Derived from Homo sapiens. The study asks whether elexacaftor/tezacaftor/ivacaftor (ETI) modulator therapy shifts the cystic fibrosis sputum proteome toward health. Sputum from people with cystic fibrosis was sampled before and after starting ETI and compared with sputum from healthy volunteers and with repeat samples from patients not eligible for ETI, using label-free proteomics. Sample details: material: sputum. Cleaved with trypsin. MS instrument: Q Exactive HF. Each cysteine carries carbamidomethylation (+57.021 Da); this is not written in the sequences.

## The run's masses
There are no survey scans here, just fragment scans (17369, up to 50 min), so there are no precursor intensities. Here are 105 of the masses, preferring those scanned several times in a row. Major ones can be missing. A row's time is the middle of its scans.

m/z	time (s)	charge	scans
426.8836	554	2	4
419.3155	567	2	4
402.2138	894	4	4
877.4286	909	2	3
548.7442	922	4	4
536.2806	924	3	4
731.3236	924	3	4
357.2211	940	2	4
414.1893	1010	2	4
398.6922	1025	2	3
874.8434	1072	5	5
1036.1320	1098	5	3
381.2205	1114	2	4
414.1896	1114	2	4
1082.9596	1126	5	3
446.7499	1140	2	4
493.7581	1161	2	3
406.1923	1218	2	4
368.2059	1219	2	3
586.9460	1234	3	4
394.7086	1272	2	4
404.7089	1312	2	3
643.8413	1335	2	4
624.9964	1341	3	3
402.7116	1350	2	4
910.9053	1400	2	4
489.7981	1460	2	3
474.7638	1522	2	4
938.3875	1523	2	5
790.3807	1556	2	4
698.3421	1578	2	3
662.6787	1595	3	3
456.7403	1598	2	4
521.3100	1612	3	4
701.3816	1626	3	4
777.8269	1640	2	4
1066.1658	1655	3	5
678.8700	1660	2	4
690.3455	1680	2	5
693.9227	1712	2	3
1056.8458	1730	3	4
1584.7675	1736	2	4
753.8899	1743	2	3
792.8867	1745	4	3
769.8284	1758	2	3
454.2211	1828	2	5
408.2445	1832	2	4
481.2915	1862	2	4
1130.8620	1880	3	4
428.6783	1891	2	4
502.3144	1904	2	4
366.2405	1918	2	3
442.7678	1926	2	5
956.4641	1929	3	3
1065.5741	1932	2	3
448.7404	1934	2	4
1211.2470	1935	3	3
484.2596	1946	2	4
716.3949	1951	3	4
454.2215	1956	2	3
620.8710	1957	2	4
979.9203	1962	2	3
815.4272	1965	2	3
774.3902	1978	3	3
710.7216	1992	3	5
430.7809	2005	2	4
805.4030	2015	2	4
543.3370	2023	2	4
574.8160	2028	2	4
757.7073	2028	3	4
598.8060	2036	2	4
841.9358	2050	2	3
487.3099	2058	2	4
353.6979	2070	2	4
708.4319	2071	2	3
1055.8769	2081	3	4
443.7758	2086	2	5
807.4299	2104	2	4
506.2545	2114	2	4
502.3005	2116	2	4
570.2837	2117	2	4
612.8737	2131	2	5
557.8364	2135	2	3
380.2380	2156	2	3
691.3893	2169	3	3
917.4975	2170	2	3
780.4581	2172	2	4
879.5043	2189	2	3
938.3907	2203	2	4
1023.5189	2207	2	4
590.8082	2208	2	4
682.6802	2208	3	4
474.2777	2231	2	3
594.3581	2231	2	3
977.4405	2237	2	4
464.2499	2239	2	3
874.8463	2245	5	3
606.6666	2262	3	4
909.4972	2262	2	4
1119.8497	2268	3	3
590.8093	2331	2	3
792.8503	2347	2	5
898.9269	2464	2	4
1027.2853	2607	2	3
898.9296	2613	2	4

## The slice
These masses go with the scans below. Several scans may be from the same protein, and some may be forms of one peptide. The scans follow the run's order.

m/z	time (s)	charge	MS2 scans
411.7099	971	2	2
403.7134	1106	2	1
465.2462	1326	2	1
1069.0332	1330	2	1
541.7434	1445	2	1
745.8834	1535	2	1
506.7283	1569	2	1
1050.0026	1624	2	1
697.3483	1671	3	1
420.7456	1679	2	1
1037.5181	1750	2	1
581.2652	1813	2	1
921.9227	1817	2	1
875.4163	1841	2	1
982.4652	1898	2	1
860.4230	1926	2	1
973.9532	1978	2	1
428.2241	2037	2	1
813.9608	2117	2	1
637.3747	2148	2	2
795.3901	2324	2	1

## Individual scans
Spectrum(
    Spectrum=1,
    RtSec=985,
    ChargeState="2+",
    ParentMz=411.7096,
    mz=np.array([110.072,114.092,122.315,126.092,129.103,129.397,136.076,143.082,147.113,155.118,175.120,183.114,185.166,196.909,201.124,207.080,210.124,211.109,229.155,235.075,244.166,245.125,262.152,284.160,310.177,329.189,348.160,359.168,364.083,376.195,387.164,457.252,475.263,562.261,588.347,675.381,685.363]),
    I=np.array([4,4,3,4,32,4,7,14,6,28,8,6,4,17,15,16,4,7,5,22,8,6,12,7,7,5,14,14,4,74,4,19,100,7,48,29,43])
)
Likeliest peptide: M[+15.9949]SLVNSR (0.99)
Source protein: Cystatin-S (CST4, P01036) (or a close relative)
Fragment assignments:
m/z 175.120: y1
m/z 183.114: internal-SL-H2O
m/z 201.124: internal-SL
m/z 207.080: a2
m/z 235.075: b2
m/z 245.125: y2-NH3
m/z 262.152: y2
m/z 284.160: b3-CH4SO
m/z 329.189: y6-H2O^2+
m/z 348.160: b3
m/z 359.168: y3-NH3
m/z 376.195: y3
m/z 457.252: y4-H2O
m/z 475.263: y4
m/z 588.347: y5
m/z 675.381: y6

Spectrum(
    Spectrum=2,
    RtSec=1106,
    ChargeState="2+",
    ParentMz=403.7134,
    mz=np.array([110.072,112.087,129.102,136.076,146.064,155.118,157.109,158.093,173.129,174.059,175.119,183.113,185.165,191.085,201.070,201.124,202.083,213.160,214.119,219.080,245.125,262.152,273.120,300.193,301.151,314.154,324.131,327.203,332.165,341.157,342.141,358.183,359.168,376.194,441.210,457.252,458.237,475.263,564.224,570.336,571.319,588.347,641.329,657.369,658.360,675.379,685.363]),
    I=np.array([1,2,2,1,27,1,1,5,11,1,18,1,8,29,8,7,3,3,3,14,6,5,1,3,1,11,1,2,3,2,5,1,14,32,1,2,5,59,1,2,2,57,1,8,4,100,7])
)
Relative to scan 1, this peptide measures about 15.99 Da lighter. Shared peaks include that scan's y1, y2, y3, y4, y5 and y6. Moved by the same mass: scan 1's b2 to 219.080, b3 to 332.165.
Likeliest peptide: MSLVNSR (0.99)
Source protein: Cystatin-S (CST4, P01036) (or a close relative)
Fragment assignments:
m/z 112.087: immonium R-NH3
m/z 157.109: y1-H2O
m/z 158.093: y1-NH3
m/z 173.129: internal-SL-CO
m/z 175.119: y1
m/z 183.113: internal-SL-H2O
m/z 185.165: internal-LV-CO
m/z 191.085: a2
m/z 201.070: b2-H2O
m/z 201.124: internal-SL
m/z 202.083: internal-NS
m/z 213.160: internal-LV
m/z 214.119: internal-VN
m/z 219.080: b2
m/z 245.125: y2-NH3
m/z 262.152: y2
m/z 300.193: internal-SLV
m/z 301.151: internal-VNS
m/z 314.154: b3-H2O
m/z 327.203: internal-LVN
m/z 332.165: b3
m/z 358.183: y3-H2O
m/z 359.168: y3-NH3
m/z 376.194: y3
m/z 457.252: y4-H2O
m/z 458.237: y4-NH3
m/z 475.263: y4
m/z 570.336: y5-H2O
m/z 571.319: y5-NH3
m/z 588.347: y5
m/z 657.369: y6-H2O
m/z 675.379: y6

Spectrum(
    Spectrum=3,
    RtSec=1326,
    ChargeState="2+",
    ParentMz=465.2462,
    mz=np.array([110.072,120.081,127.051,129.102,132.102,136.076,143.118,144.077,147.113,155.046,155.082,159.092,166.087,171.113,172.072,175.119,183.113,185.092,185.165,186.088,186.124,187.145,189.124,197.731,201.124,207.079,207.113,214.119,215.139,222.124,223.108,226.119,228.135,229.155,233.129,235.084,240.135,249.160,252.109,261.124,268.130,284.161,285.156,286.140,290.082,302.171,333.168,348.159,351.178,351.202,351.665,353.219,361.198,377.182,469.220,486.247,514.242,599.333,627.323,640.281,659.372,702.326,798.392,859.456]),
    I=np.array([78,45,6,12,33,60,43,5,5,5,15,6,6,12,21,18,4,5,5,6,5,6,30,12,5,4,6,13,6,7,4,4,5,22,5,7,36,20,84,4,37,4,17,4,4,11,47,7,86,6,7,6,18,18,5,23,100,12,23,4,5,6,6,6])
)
Likeliest peptide: HNVYINGI (0.99)
Source protein: Alpha-2-macroglobulin (A2M, P01023)
Fragment assignments:
m/z 110.072: immonium H
m/z 132.102: y1
m/z 136.076: immonium Y
m/z 144.077: internal-NG-CO
m/z 171.113: y2-H2O
m/z 172.072: internal-NG
m/z 186.124: internal-NV-CO
m/z 189.124: y2
m/z 214.119: internal-NV
m/z 228.135: internal-IN
m/z 235.084: b2-NH3
m/z 252.109: b2
m/z 285.156: y3-H2O
m/z 286.140: y3-NH3
m/z 333.168: b3-H2O
m/z 351.178: b3
m/z 377.182: internal-NVY
m/z 486.247: a4
m/z 514.242: b4
m/z 599.333: a5
m/z 627.323: b5
m/z 798.392: b7

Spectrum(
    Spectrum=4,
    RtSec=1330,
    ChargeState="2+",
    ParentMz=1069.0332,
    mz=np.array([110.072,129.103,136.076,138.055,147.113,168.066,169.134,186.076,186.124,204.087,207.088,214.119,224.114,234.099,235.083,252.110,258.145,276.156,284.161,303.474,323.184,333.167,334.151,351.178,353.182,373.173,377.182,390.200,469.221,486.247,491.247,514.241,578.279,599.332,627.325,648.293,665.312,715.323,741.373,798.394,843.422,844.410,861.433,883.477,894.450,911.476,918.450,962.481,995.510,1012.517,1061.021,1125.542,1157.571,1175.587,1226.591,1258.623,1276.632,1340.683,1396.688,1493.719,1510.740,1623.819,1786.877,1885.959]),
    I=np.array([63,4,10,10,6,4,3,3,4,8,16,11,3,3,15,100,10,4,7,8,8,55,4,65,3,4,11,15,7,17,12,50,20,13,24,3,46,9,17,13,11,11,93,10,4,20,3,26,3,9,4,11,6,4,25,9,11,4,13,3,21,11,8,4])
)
Against scan 3, the neutral mass is about 1207.57 Da heavier. Shared peaks include scan 3's b2, b3, b4, b5 and b7. Shifted by that mass: that scan's y2 to 1396.688 (y13 here).
Likeliest peptide: HNVYINGITYTPVSSTNEK (0.99)
Source protein: Alpha-2-macroglobulin (A2M, P01023)
Fragment assignments:
m/z 110.072: immonium H
m/z 129.103: y1-H2O
m/z 136.076: immonium Y
m/z 147.113: y1
m/z 186.124: internal-NV-CO
m/z 214.119: internal-NV
m/z 224.114: a2
m/z 234.099: b2-H2O
m/z 235.083: b2-NH3
m/z 252.110: b2
m/z 258.145: y2-H2O
m/z 276.156: y2
m/z 284.161: internal-PVS
m/z 323.184: a3
m/z 333.167: b3-H2O
m/z 334.151: b3-NH3
m/z 351.178: b3
m/z 373.173: y3-NH3
m/z 377.182: internal-NVY
m/z 390.200: y3
m/z 486.247: a4
m/z 491.247: y4
m/z 514.241: b4
m/z 578.279: y5
m/z 599.332: a5
m/z 627.325: b5
m/z 665.312: y6
m/z 741.373: b6
m/z 798.394: b7
m/z 843.422: y8-H2O
m/z 844.410: y8-NH3
m/z 861.433: y8
m/z 883.477: a8
m/z 894.450: b8-NH3
m/z 911.476: b8
m/z 962.481: y9
m/z 1012.517: b9
m/z 1125.542: y10
m/z 1157.571: b10-H2O
m/z 1175.587: b10
m/z 1226.591: y11
m/z 1258.623: b11-H2O
m/z 1276.632: b11
m/z 1396.688: y13
m/z 1493.719: y14-NH3
m/z 1510.740: y14
m/z 1623.819: y15
m/z 1786.877: y16
m/z 1885.959: y17

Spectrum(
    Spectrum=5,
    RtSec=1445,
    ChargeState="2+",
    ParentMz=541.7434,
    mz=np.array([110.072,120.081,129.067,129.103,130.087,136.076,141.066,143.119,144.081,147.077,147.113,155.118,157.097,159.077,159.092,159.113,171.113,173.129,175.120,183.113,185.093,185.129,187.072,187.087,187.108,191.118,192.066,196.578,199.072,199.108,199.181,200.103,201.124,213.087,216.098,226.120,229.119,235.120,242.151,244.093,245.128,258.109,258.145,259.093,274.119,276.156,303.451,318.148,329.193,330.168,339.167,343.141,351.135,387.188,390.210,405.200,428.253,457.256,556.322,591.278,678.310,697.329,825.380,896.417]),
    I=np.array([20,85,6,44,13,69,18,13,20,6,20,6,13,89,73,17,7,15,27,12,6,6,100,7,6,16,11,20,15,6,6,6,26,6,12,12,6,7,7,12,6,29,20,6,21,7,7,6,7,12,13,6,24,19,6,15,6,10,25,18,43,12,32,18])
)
Likeliest peptide: DAAFSWEEK (0.99)
Source protein: Hemopexin (HPX, P02790)
Fragment assignments:
m/z 120.081: immonium F
m/z 129.103: y1-H2O
m/z 130.087: y1-NH3
m/z 147.113: y1
m/z 159.077: a2
m/z 159.092: immonium W
m/z 187.072: b2
m/z 258.109: b3
m/z 258.145: y2-H2O
m/z 259.093: internal-EE
m/z 274.119: internal-SW
m/z 276.156: y2
m/z 387.188: y3-H2O
m/z 405.200: y3
m/z 591.278: y4
m/z 678.310: y5
m/z 825.380: y6
m/z 896.417: y7

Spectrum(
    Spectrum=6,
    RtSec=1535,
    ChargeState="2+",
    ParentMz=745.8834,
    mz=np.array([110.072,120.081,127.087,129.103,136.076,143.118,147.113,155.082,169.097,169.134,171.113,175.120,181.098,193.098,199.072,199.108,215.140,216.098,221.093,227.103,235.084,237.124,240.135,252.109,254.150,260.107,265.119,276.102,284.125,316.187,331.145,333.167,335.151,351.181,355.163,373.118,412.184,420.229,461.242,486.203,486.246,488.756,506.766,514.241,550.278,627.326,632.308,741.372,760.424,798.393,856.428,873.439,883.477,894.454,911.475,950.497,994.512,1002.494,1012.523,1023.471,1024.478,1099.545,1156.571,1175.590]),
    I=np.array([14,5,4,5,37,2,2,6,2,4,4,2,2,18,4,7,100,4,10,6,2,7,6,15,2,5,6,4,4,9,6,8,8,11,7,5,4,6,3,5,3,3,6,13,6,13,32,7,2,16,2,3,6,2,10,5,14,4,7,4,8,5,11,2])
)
Compared with scan 3, this peptide measures about 561.27 Da heavier. The peaks in common include scan 3's b2, b3, b4, b5 and b7.
Likeliest peptide: HNVYINGITYTPV (0.99)
Source protein: Alpha-2-macroglobulin (A2M, P01023)
Fragment assignments:
m/z 110.072: immonium H
m/z 136.076: immonium Y
m/z 143.118: internal-GI-CO
m/z 171.113: internal-GI
m/z 181.098: internal-TP-H2O
m/z 199.108: internal-TP
m/z 215.140: y2
m/z 235.084: b2-NH3
m/z 237.124: internal-TY-CO
m/z 252.109: b2
m/z 265.119: internal-TY
m/z 316.187: y3
m/z 333.167: b3-H2O
m/z 351.181: b3
m/z 461.242: y4-H2O
m/z 486.246: a4
m/z 506.766: b9^2+
m/z 514.241: b4
m/z 627.326: b5
m/z 741.372: b6
m/z 798.393: b7
m/z 883.477: a8
m/z 894.454: b8-NH3
m/z 911.475: b8
m/z 994.512: b9-H2O
m/z 1012.523: b9
m/z 1175.590: b10

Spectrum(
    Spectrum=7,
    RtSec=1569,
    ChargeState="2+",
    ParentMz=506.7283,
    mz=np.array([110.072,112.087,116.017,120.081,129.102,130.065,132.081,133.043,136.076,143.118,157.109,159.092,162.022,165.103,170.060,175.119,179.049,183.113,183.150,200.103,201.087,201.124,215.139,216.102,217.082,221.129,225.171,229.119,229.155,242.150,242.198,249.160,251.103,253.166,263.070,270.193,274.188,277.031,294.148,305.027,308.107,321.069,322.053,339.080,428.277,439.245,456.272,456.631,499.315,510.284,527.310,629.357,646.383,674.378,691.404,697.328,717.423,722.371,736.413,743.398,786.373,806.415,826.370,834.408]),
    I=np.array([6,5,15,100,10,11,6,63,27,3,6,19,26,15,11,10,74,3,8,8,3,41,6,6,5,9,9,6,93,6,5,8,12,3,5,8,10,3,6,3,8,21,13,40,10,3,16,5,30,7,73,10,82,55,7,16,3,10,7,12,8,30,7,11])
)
Likeliest peptide: RLWAFCC (0.98)
Source protein: Neutrophil defensin 3 (DEFA3, P59666) (or a close relative)
Fragment assignments:
m/z 112.087: immonium R-NH3
m/z 120.081: immonium F
m/z 133.043: immonium C(cam)
m/z 159.092: immonium W
m/z 179.049: y1
m/z 242.198: a2
m/z 253.166: b2-NH3
m/z 270.193: b2
m/z 321.069: y2-H2O
m/z 339.080: y2
m/z 428.277: a3
m/z 439.245: b3-NH3
m/z 456.272: b3
m/z 499.315: a4
m/z 510.284: b4-NH3
m/z 527.310: b4
m/z 646.383: a5
m/z 674.378: b5
m/z 806.415: a6
m/z 834.408: b6

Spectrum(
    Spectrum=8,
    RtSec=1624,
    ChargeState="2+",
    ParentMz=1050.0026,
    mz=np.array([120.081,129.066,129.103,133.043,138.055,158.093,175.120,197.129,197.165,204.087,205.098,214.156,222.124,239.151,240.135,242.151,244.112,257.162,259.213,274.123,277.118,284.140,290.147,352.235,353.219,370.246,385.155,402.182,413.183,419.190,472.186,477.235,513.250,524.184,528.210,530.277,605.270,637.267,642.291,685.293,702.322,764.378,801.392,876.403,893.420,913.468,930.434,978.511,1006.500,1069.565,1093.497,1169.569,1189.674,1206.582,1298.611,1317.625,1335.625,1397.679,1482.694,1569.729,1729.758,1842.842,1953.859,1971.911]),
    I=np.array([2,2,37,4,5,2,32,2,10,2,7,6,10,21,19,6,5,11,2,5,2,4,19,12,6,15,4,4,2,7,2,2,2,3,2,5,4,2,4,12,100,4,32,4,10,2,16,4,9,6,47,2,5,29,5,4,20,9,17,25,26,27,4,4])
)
Likeliest peptide: KQLCSFEIYEVPWEDR (0.99)
Source protein: Cystatin-S (CST4, P01036)
Fragment assignments:
m/z 120.081: immonium F
m/z 133.043: immonium C(cam)
m/z 158.093: y1-NH3
m/z 175.120: y1
m/z 197.129: internal-VP
m/z 214.156: internal-QL-CO
m/z 239.151: b2-H2O
m/z 240.135: b2-NH3
m/z 242.151: internal-QL
m/z 257.162: b2
m/z 274.123: internal-LC
m/z 277.118: internal-FE
m/z 284.140: internal-PW
m/z 290.147: y2
m/z 352.235: b3-H2O
m/z 353.219: b3-NH3
m/z 370.246: b3
m/z 402.182: internal-QLC
m/z 413.183: internal-PWE
m/z 419.190: y3
m/z 477.235: internal-SFEI
m/z 513.250: b4-NH3
m/z 524.184: internal-CSFE
m/z 528.210: internal-PWED
m/z 530.277: b4
m/z 605.270: y4
m/z 685.293: y5-NH3
m/z 702.322: y5
m/z 764.378: b6
m/z 801.392: y6
m/z 893.420: b7
m/z 930.434: y7
m/z 978.511: a8
m/z 1006.500: b8
m/z 1093.497: y8
m/z 1169.569: b9
m/z 1206.582: y9
m/z 1298.611: b10
m/z 1317.625: y10-H2O
m/z 1335.625: y10
m/z 1397.679: b11
m/z 1482.694: y11
m/z 1569.729: y12
m/z 1729.758: y13
m/z 1842.842: y14
m/z 1953.859: y15-NH3

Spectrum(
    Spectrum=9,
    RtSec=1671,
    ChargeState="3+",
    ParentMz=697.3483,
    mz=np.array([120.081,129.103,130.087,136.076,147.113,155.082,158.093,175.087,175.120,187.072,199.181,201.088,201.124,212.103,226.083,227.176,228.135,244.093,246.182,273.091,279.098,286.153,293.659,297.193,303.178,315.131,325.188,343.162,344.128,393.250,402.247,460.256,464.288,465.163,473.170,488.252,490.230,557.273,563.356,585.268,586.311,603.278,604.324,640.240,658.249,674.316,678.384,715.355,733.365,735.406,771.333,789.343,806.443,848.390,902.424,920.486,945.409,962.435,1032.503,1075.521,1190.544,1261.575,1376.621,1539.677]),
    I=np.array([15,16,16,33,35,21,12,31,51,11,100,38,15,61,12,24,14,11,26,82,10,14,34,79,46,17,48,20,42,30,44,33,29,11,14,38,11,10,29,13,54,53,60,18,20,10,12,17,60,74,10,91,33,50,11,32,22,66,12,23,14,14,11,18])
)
Likeliest peptide: IIPGGIYDADLNDEW[+15.9949]VQR (0.90)
Source protein: Cystatin-S (CST4, P01036)
Fragment assignments:
m/z 136.076: immonium Y
m/z 158.093: y1-NH3
m/z 175.120: y1
m/z 199.181: a2
m/z 212.103: internal-PGG
m/z 227.176: b2
m/z 228.135: internal-GGI
m/z 286.153: y2-NH3
m/z 303.178: y2
m/z 325.188: internal-IPGG
m/z 343.162: internal-DLN
m/z 402.247: y3
m/z 465.163: internal-YDAD
m/z 488.252: internal-PGGIY
m/z 586.311: y4-H2O
m/z 603.278: internal-PGGIYD
m/z 604.324: y4
m/z 715.355: y5-H2O
m/z 733.365: y5
m/z 848.390: y6
m/z 945.409: y7-NH3
m/z 962.435: y7
m/z 1075.521: y8
m/z 1190.544: y9
m/z 1261.575: y10
m/z 1376.621: y11
m/z 1539.677: y12

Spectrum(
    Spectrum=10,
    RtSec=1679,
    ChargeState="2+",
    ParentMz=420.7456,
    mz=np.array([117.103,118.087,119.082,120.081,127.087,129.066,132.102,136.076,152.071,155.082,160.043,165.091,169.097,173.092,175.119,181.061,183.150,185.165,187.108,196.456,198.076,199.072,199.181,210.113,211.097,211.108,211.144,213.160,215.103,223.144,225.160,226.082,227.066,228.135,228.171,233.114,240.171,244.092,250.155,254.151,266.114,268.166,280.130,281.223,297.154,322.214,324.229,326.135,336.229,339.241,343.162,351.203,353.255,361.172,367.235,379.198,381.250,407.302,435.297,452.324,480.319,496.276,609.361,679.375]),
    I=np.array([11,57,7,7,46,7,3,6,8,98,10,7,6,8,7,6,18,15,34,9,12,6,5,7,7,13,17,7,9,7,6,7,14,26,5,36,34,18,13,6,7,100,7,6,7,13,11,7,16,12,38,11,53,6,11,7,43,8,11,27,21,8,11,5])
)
Likeliest peptide: GPLLVQDV (0.99)
Source protein: Catalase (CAT, P04040)
Fragment assignments:
m/z 118.087: y1
m/z 127.087: a2
m/z 155.082: b2
m/z 183.150: internal-PL-CO
m/z 185.165: internal-LV-CO
m/z 211.144: internal-PL
m/z 213.160: internal-LV
m/z 215.103: y2-H2O
m/z 228.135: internal-VQ
m/z 233.114: y2
m/z 240.171: a3
m/z 244.092: internal-QD
m/z 250.155: b3-H2O
m/z 268.166: b3
m/z 324.229: internal-PLL
m/z 343.162: y3-H2O
m/z 353.255: a4
m/z 361.172: y3
m/z 381.250: b4
m/z 452.324: a5
m/z 480.319: b5

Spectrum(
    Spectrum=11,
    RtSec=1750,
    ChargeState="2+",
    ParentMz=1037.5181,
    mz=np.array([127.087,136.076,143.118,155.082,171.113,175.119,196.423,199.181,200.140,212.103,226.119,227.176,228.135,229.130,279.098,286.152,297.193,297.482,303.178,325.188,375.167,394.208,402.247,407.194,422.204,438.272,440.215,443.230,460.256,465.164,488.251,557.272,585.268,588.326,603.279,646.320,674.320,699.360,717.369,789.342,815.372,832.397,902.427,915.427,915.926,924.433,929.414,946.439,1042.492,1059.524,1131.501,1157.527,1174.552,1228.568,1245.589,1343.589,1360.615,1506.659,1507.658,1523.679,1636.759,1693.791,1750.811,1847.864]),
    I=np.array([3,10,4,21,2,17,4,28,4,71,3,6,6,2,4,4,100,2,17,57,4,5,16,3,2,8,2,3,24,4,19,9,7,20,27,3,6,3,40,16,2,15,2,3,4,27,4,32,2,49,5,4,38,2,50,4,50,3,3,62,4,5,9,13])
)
Compared with scan 9, this peptide measures about 16.00 Da lighter. The peaks in common include that scan's b2, y1, y2 and y3. Moved by the same mass: scan 9's y4 to 588.326, y5 to 717.369, y6 to 832.397, y7 to 946.439, y8 to 1059.524.
Likeliest peptide: IIPGGIYDADLNDEWVQR (0.99)
Source protein: Cystatin-S (CST4, P01036)
Fragment assignments:
m/z 127.087: internal-PG-CO
m/z 136.076: immonium Y
m/z 143.118: internal-GI-CO
m/z 155.082: internal-PG
m/z 171.113: internal-GI
m/z 175.119: y1
m/z 199.181: a2
m/z 200.140: internal-LN-CO
m/z 212.103: internal-PGG
m/z 227.176: b2
m/z 228.135: internal-LN
m/z 279.098: internal-YD
m/z 286.152: y2-NH3
m/z 303.178: y2
m/z 325.188: internal-IPGG
m/z 402.247: y3
m/z 438.272: b5
m/z 465.164: internal-YDAD
m/z 488.251: internal-PGGIY
m/z 588.326: y4
m/z 603.279: internal-PGGIYD
m/z 699.360: y5-H2O
m/z 717.369: y5
m/z 815.372: y6-NH3
m/z 832.397: y6
m/z 915.427: y16-H2O^2+
m/z 915.926: y16-NH3^2+
m/z 924.433: y16^2+
m/z 929.414: y7-NH3
m/z 946.439: y7
m/z 1042.492: y8-NH3
m/z 1059.524: y8
m/z 1157.527: y9-NH3
m/z 1174.552: y9
m/z 1228.568: y10-NH3
m/z 1245.589: y10
m/z 1343.589: y11-NH3
m/z 1360.615: y11
m/z 1506.659: y12-NH3
m/z 1507.658: y12-NH3 isotope
m/z 1523.679: y12
m/z 1636.759: y13
m/z 1693.791: y14
m/z 1750.811: y15
m/z 1847.864: y16

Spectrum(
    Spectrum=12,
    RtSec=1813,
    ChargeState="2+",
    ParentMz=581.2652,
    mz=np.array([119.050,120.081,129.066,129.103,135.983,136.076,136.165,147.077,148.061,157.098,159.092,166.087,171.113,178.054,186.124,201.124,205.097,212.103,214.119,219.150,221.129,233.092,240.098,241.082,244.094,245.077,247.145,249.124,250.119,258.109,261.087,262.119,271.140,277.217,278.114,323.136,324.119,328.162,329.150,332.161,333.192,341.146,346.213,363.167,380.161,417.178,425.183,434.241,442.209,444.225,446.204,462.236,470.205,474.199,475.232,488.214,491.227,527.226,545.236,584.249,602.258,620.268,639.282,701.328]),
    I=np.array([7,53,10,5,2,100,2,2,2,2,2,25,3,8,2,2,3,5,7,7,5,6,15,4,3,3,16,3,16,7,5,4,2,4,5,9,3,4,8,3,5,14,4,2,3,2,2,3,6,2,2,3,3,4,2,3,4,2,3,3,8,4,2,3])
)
Likeliest peptide: EQTFGGVNYF (0.80)
Source protein: Cystatin-S (CST4, P01036), if the peptide is right
Fragment assignments:
m/z 120.081: immonium F
m/z 129.103: internal-GV-CO
m/z 136.076: immonium Y
m/z 157.098: internal-GV
m/z 166.087: y1
m/z 186.124: internal-VN-CO
m/z 205.097: internal-FG
m/z 214.119: internal-VN
m/z 221.129: internal-TF-CO
m/z 240.098: b2-H2O
m/z 241.082: b2-NH3
m/z 249.124: internal-TF
m/z 250.119: internal-NY-CO
m/z 258.109: b2
m/z 262.119: internal-FGG
m/z 271.140: internal-GVN
m/z 278.114: internal-NY
m/z 328.162: internal-GGVN
m/z 329.150: y2
m/z 341.146: b3-H2O
m/z 363.167: internal-TFGG
m/z 425.183: y3-H2O
m/z 488.214: b4-H2O
m/z 545.236: b5-H2O
m/z 602.258: b6-H2O
m/z 620.268: b6
m/z 639.282: y6-NH3
m/z 701.328: b7-H2O

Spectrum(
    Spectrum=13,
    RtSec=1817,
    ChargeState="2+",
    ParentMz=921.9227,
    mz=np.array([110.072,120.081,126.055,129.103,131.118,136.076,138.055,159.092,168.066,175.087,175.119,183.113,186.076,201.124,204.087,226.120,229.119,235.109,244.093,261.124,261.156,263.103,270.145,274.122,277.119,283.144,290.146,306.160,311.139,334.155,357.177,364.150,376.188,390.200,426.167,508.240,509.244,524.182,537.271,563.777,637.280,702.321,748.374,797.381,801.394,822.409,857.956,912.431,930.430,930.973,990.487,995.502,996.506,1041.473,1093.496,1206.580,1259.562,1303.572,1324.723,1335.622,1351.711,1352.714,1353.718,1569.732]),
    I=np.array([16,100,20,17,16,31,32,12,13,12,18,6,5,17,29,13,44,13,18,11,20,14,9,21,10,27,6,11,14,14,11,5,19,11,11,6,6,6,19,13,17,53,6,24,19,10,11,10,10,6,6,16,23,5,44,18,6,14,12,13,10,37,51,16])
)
Relative to scan 8, this peptide measures about 256.16 Da lighter. Shared peaks include that scan's y2, y5, y6, y7, y8, y9, y10 and y12. Moved by the same mass: that scan's b4 to 274.122 (b2 here).
Likeliest peptide: LCSFEIYEVPWEDR (0.99)
Source protein: Cystatin-S (CST4, P01036)
Fragment assignments:
m/z 120.081: immonium F
m/z 136.076: immonium Y
m/z 159.092: immonium W
m/z 175.119: y1
m/z 274.122: b2
m/z 290.146: y2
m/z 364.150: internal-SFE
m/z 390.200: internal-FEI
m/z 524.182: internal-CSFE
m/z 702.321: y5
m/z 801.394: y6
m/z 930.430: y7
m/z 1093.496: y8
m/z 1206.580: y9
m/z 1335.622: y10
m/z 1569.732: y12

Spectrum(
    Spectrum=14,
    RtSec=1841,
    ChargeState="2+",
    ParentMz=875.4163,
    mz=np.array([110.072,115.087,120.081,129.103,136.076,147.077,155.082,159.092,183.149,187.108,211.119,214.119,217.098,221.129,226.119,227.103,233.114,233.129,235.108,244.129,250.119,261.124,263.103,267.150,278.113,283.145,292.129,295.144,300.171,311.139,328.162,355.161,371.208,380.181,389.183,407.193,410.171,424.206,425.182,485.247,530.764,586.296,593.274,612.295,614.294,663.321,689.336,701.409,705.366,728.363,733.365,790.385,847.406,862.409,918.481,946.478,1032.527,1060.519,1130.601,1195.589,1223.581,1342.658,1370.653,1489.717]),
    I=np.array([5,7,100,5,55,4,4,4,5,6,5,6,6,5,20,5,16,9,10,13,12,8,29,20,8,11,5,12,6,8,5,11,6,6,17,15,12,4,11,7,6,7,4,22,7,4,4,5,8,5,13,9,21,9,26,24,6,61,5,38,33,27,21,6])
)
Likeliest peptide: AREQTFGGVNYFFDV (0.99)
Source protein: Cystatin-S (CST4, P01036)
Fragment assignments:
m/z 120.081: immonium F
m/z 136.076: immonium Y
m/z 211.119: b2-NH3
m/z 214.119: internal-VN
m/z 233.114: y2
m/z 235.108: internal-FD-CO
m/z 250.119: internal-NY-CO
m/z 263.103: internal-FD
m/z 267.150: internal-FF-CO
m/z 278.113: internal-NY
m/z 283.145: internal-YF-CO
m/z 295.144: internal-FF
m/z 311.139: internal-YF
m/z 328.162: internal-GGVN
m/z 380.181: y3
m/z 410.171: internal-FFD
m/z 424.206: b8^2+
m/z 425.182: internal-NYF
m/z 485.247: b4
m/z 530.764: b10^2+
m/z 586.296: b5
m/z 612.295: b11^2+
m/z 705.366: a6
m/z 733.365: b6
m/z 790.385: b7
m/z 847.406: b8
m/z 918.481: a9
m/z 946.478: b9
m/z 1032.527: a10
m/z 1060.519: b10
m/z 1195.589: a11
m/z 1223.581: b11
m/z 1342.658: a12
m/z 1370.653: b12

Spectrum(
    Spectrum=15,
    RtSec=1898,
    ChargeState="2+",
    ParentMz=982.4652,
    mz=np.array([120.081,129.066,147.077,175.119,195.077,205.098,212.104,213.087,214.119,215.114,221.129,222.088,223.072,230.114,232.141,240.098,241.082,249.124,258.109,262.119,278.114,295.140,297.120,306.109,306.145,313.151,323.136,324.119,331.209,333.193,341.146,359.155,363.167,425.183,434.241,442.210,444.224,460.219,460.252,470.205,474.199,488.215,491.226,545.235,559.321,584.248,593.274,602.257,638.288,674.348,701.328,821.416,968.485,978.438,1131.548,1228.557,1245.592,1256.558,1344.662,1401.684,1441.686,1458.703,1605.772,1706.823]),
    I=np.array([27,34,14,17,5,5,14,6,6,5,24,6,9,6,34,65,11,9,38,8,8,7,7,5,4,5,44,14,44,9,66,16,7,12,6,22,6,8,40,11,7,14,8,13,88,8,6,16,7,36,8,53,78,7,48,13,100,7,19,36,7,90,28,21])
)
Likeliest peptide: EQTFGGVNYFFDVEVGR (0.99)
Source protein: Cystatin-S (CST4, P01036)
Fragment assignments:
m/z 120.081: immonium F
m/z 175.119: y1
m/z 205.098: internal-FG
m/z 214.119: internal-VN
m/z 215.114: y2-NH3
m/z 221.129: internal-TF-CO
m/z 230.114: a2
m/z 232.141: y2
m/z 240.098: b2-H2O
m/z 241.082: b2-NH3
m/z 249.124: internal-TF
m/z 258.109: b2
m/z 262.119: internal-FGG
m/z 278.114: internal-NY
m/z 306.145: internal-TFG
m/z 331.209: y3
m/z 341.146: b3-H2O
m/z 359.155: b3
m/z 363.167: internal-TFGG
m/z 425.183: internal-NYF
m/z 460.252: y4
m/z 488.215: b4-H2O
m/z 545.235: b5-H2O
m/z 559.321: y5
m/z 602.257: b6-H2O
m/z 674.348: y6
m/z 701.328: b7-H2O
m/z 821.416: y7
m/z 968.485: y8
m/z 978.438: b9-H2O
m/z 1131.548: y9
m/z 1228.557: y10-NH3
m/z 1245.592: y10
m/z 1344.662: y11
m/z 1401.684: y12
m/z 1441.686: y13-NH3
m/z 1458.703: y13
m/z 1605.772: y14
m/z 1706.823: y15

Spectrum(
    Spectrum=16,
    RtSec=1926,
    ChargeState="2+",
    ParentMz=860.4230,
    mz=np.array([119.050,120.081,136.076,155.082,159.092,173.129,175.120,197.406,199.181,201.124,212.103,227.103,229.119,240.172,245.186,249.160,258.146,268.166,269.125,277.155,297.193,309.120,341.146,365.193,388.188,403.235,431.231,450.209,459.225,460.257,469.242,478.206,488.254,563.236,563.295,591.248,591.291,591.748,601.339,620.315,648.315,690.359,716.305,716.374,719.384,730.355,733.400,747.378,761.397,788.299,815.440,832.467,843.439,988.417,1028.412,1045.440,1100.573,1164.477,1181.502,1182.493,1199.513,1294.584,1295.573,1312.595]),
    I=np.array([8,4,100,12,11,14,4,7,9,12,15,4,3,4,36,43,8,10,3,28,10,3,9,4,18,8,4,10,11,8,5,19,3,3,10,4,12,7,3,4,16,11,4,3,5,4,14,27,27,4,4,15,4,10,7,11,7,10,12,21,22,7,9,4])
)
Likeliest peptide: SLGPNSCSANGPGLYLI (0.99)
Source protein: Hemopexin (HPX, P02790)
Fragment assignments:
m/z 136.076: immonium Y
m/z 173.129: a2
m/z 201.124: b2
m/z 212.103: internal-GPG
m/z 245.186: y2
m/z 258.146: b3
m/z 268.166: internal-LGP
m/z 269.125: internal-GPN
m/z 431.231: internal-PGLY
m/z 469.242: b5
m/z 716.305: b7
m/z 988.417: b10
m/z 1028.412: b11-NH3
m/z 1045.440: b11
m/z 1181.502: b13-H2O
m/z 1182.493: b13-NH3
m/z 1199.513: b13
m/z 1294.584: b14-H2O
m/z 1295.573: b14-NH3
m/z 1312.595: b14

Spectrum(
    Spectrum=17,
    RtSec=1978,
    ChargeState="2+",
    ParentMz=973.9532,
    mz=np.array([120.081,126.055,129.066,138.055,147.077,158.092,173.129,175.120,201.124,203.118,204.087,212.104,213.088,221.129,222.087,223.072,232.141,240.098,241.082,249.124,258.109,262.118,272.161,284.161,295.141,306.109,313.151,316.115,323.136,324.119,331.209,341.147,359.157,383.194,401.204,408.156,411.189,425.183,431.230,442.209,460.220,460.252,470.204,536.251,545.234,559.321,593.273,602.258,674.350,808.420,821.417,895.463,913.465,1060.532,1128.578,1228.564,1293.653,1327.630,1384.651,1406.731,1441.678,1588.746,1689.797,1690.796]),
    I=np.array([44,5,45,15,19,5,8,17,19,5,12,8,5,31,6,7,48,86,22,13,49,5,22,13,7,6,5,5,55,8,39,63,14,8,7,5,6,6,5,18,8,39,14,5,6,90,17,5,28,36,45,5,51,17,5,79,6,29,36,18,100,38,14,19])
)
Relative to scan 15, this peptide measures about 17.02 Da lighter. The peaks in common include that scan's b3, y1, y2, y3, y4, y5, y6 and y7. Moved by the same mass: scan 15's y10 to 1228.564, y11 to 1327.630, y12 to 1384.651, y13 to 1441.678, y14 to 1588.746.
Likeliest peptide: EQTFGGVN[-17.0265]YFFDVEVGR (0.70)
Source protein: Cystatin-S (CST4, P01036), if the peptide is right
Fragment assignments:
m/z 120.081: immonium F
m/z 158.092: y1-NH3
m/z 175.120: y1
m/z 221.129: internal-TF-CO
m/z 232.141: y2
m/z 240.098: b2-H2O
m/z 241.082: b2-NH3
m/z 249.124: internal-TF
m/z 258.109: b2
m/z 262.118: internal-FGG
m/z 331.209: y3
m/z 341.147: b3-H2O
m/z 359.157: b3
m/z 408.156: internal-N[-17.0265]YF
m/z 460.252: y4
m/z 545.234: b5-H2O
m/z 559.321: y5
m/z 602.258: b6-H2O
m/z 674.350: y6
m/z 821.417: y7
m/z 1228.564: y10
m/z 1327.630: y11
m/z 1384.651: y12
m/z 1441.678: y13
m/z 1588.746: y14
m/z 1689.797: y15
m/z 1690.796: y15 isotope

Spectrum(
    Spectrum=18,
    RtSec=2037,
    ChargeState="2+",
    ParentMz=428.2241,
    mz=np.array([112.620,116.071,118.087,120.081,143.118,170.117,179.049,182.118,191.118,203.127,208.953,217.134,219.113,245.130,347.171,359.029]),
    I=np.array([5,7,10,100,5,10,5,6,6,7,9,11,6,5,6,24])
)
Likeliest peptide: no peptide assigned

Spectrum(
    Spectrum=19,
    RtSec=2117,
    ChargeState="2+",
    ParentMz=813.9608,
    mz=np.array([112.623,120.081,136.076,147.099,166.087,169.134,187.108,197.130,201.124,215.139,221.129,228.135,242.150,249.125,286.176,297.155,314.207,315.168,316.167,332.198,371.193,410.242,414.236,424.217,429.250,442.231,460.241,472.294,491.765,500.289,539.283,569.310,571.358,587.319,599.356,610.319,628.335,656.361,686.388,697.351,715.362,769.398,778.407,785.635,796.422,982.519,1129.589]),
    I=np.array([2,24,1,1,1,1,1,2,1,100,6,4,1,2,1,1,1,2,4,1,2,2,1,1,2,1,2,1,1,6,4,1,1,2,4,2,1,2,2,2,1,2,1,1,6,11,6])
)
Likeliest peptide: VSVQLEASPAFLAVPV (0.99)
Source protein: Alpha-2-macroglobulin (A2M, P01023)
Fragment assignments:
m/z 120.081: immonium F
m/z 187.108: b2
m/z 197.130: y2-H2O
m/z 215.139: y2
m/z 228.135: internal-VQ
m/z 242.150: internal-QL
m/z 286.176: b3
m/z 297.155: internal-SVQ-H2O
m/z 314.207: y3
m/z 315.168: internal-SVQ
m/z 316.167: internal-PAF
m/z 332.198: internal-AFL
m/z 371.193: internal-QLE
m/z 414.236: b4
m/z 429.250: internal-PAFL
m/z 442.231: internal-QLEA
m/z 500.289: internal-PAFLA
m/z 599.356: internal-PAFLAV
m/z 656.361: b6
m/z 796.422: b8-H2O
m/z 982.519: b10
m/z 1129.589: b11

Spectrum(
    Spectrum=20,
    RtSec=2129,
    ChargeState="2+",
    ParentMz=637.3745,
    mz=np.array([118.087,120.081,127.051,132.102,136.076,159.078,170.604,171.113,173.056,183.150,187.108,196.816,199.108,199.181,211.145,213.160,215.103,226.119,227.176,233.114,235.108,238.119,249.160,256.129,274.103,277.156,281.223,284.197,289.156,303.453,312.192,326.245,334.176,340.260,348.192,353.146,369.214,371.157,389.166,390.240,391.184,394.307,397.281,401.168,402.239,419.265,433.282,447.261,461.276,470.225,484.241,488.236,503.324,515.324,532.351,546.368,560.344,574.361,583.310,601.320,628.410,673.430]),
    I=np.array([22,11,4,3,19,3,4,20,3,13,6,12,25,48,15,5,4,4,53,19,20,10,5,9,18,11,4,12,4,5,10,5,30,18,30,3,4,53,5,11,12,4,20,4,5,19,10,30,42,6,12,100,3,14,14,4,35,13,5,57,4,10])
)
Likeliest peptide: LLIYAVLPTGDV (0.99)
Source protein: Alpha-2-macroglobulin (A2M, P01023)
Fragment assignments:
m/z 118.087: y1
m/z 136.076: immonium Y
m/z 199.181: a2
m/z 215.103: y2-H2O
m/z 227.176: b2
m/z 233.114: y2
m/z 238.119: internal-PTG-H2O
m/z 256.129: internal-PTG
m/z 274.103: internal-TGD
m/z 284.197: internal-AVL
m/z 312.192: internal-LPT
m/z 334.176: internal-YAV
m/z 340.260: b3
m/z 348.192: internal-IYA
m/z 369.214: internal-LPTG
m/z 371.157: internal-PTGD
m/z 390.240: internal-LIY
m/z 391.184: y4
m/z 447.261: internal-IYAV
m/z 461.276: internal-LIYA
m/z 470.225: y5-H2O
m/z 488.236: y5
m/z 503.324: b4
m/z 546.368: a5
m/z 574.361: b5
m/z 583.310: y6-H2O
m/z 601.320: y6
m/z 673.430: b6

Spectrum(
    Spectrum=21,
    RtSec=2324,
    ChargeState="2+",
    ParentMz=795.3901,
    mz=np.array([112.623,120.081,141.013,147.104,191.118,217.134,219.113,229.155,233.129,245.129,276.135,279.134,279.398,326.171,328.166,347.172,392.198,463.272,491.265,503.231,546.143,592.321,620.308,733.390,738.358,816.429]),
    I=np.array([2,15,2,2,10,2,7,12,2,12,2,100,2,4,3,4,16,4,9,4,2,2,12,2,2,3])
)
Likeliest peptide: AFQPFFVELTMPY (0.65)
Source protein: Alpha-2-macroglobulin (A2M, P01023) (or a close relative), if the peptide is right
Fragment assignments:
m/z 120.081: immonium F
m/z 191.118: a2
m/z 217.134: internal-PF-CO
m/z 219.113: b2
m/z 245.129: internal-PF
m/z 276.135: internal-FQ
m/z 279.134: y2
m/z 347.172: b3
m/z 392.198: internal-PFF
m/z 491.265: internal-PFFV
m/z 620.308: internal-PFFVE
m/z 733.390: internal-PFFVEL
m/z 738.358: b6

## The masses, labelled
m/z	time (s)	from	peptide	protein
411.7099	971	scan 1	M[+15.9949]SLVNSR	CST4 (or a close relative)
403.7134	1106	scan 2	MSLVNSR	CST4 (or a close relative)
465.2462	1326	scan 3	HNVYINGI	A2M
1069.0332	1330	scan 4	HNVYINGITYTPVSSTNEK	A2M
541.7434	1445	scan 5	DAAFSWEEK	HPX
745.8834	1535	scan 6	HNVYINGITYTPV	A2M
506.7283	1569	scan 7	RLWAFCC	DEFA3 (or a close relative)
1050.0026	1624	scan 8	KQLCSFEIYEVPWEDR	CST4
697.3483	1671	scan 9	IIPGGIYDADLNDEW[+15.9949]VQR	CST4
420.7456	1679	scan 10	GPLLVQDV	CAT
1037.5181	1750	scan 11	IIPGGIYDADLNDEWVQR	CST4
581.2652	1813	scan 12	EQTFGGVNYF (uncertain)	CST4, if the peptide is right
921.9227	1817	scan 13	LCSFEIYEVPWEDR	CST4
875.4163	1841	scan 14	AREQTFGGVNYFFDV	CST4
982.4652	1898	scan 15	EQTFGGVNYFFDVEVGR	CST4
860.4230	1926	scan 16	SLGPNSCSANGPGLYLI	HPX
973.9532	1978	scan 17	EQTFGGVN[-17.0265]YFFDVEVGR (uncertain)	CST4, if the peptide is right
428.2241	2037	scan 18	no label	-
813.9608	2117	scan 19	VSVQLEASPAFLAVPV	A2M
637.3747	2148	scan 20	LLIYAVLPTGDV	A2M
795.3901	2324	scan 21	AFQPFFVELTMPY (uncertain)	A2M (or a close relative), if the peptide is right

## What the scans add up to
- Scans 1, 2, 8, 9, 11, 13, 14 and 15: 6 peptides of Cystatin-S (CST4, P01036). These scans cover residues 29-46, 73-91 and 115-137 of its 141 residues. 1 of the peptides could also come from a close relative. Scans 12 and 17 may belong here too.
- Scans 3, 4, 6, 19 and 20: 5 peptides of Alpha-2-macroglobulin (A2M, P01023). These scans cover residues 540-551, 646-664 and 824-839 of its 1474 residues. Scan 21 may belong here too.
- Scans 5 and 16: 2 peptides of Hemopexin (HPX, P02790). These scans cover residues 309-317 and 412-428 of its 462 residues.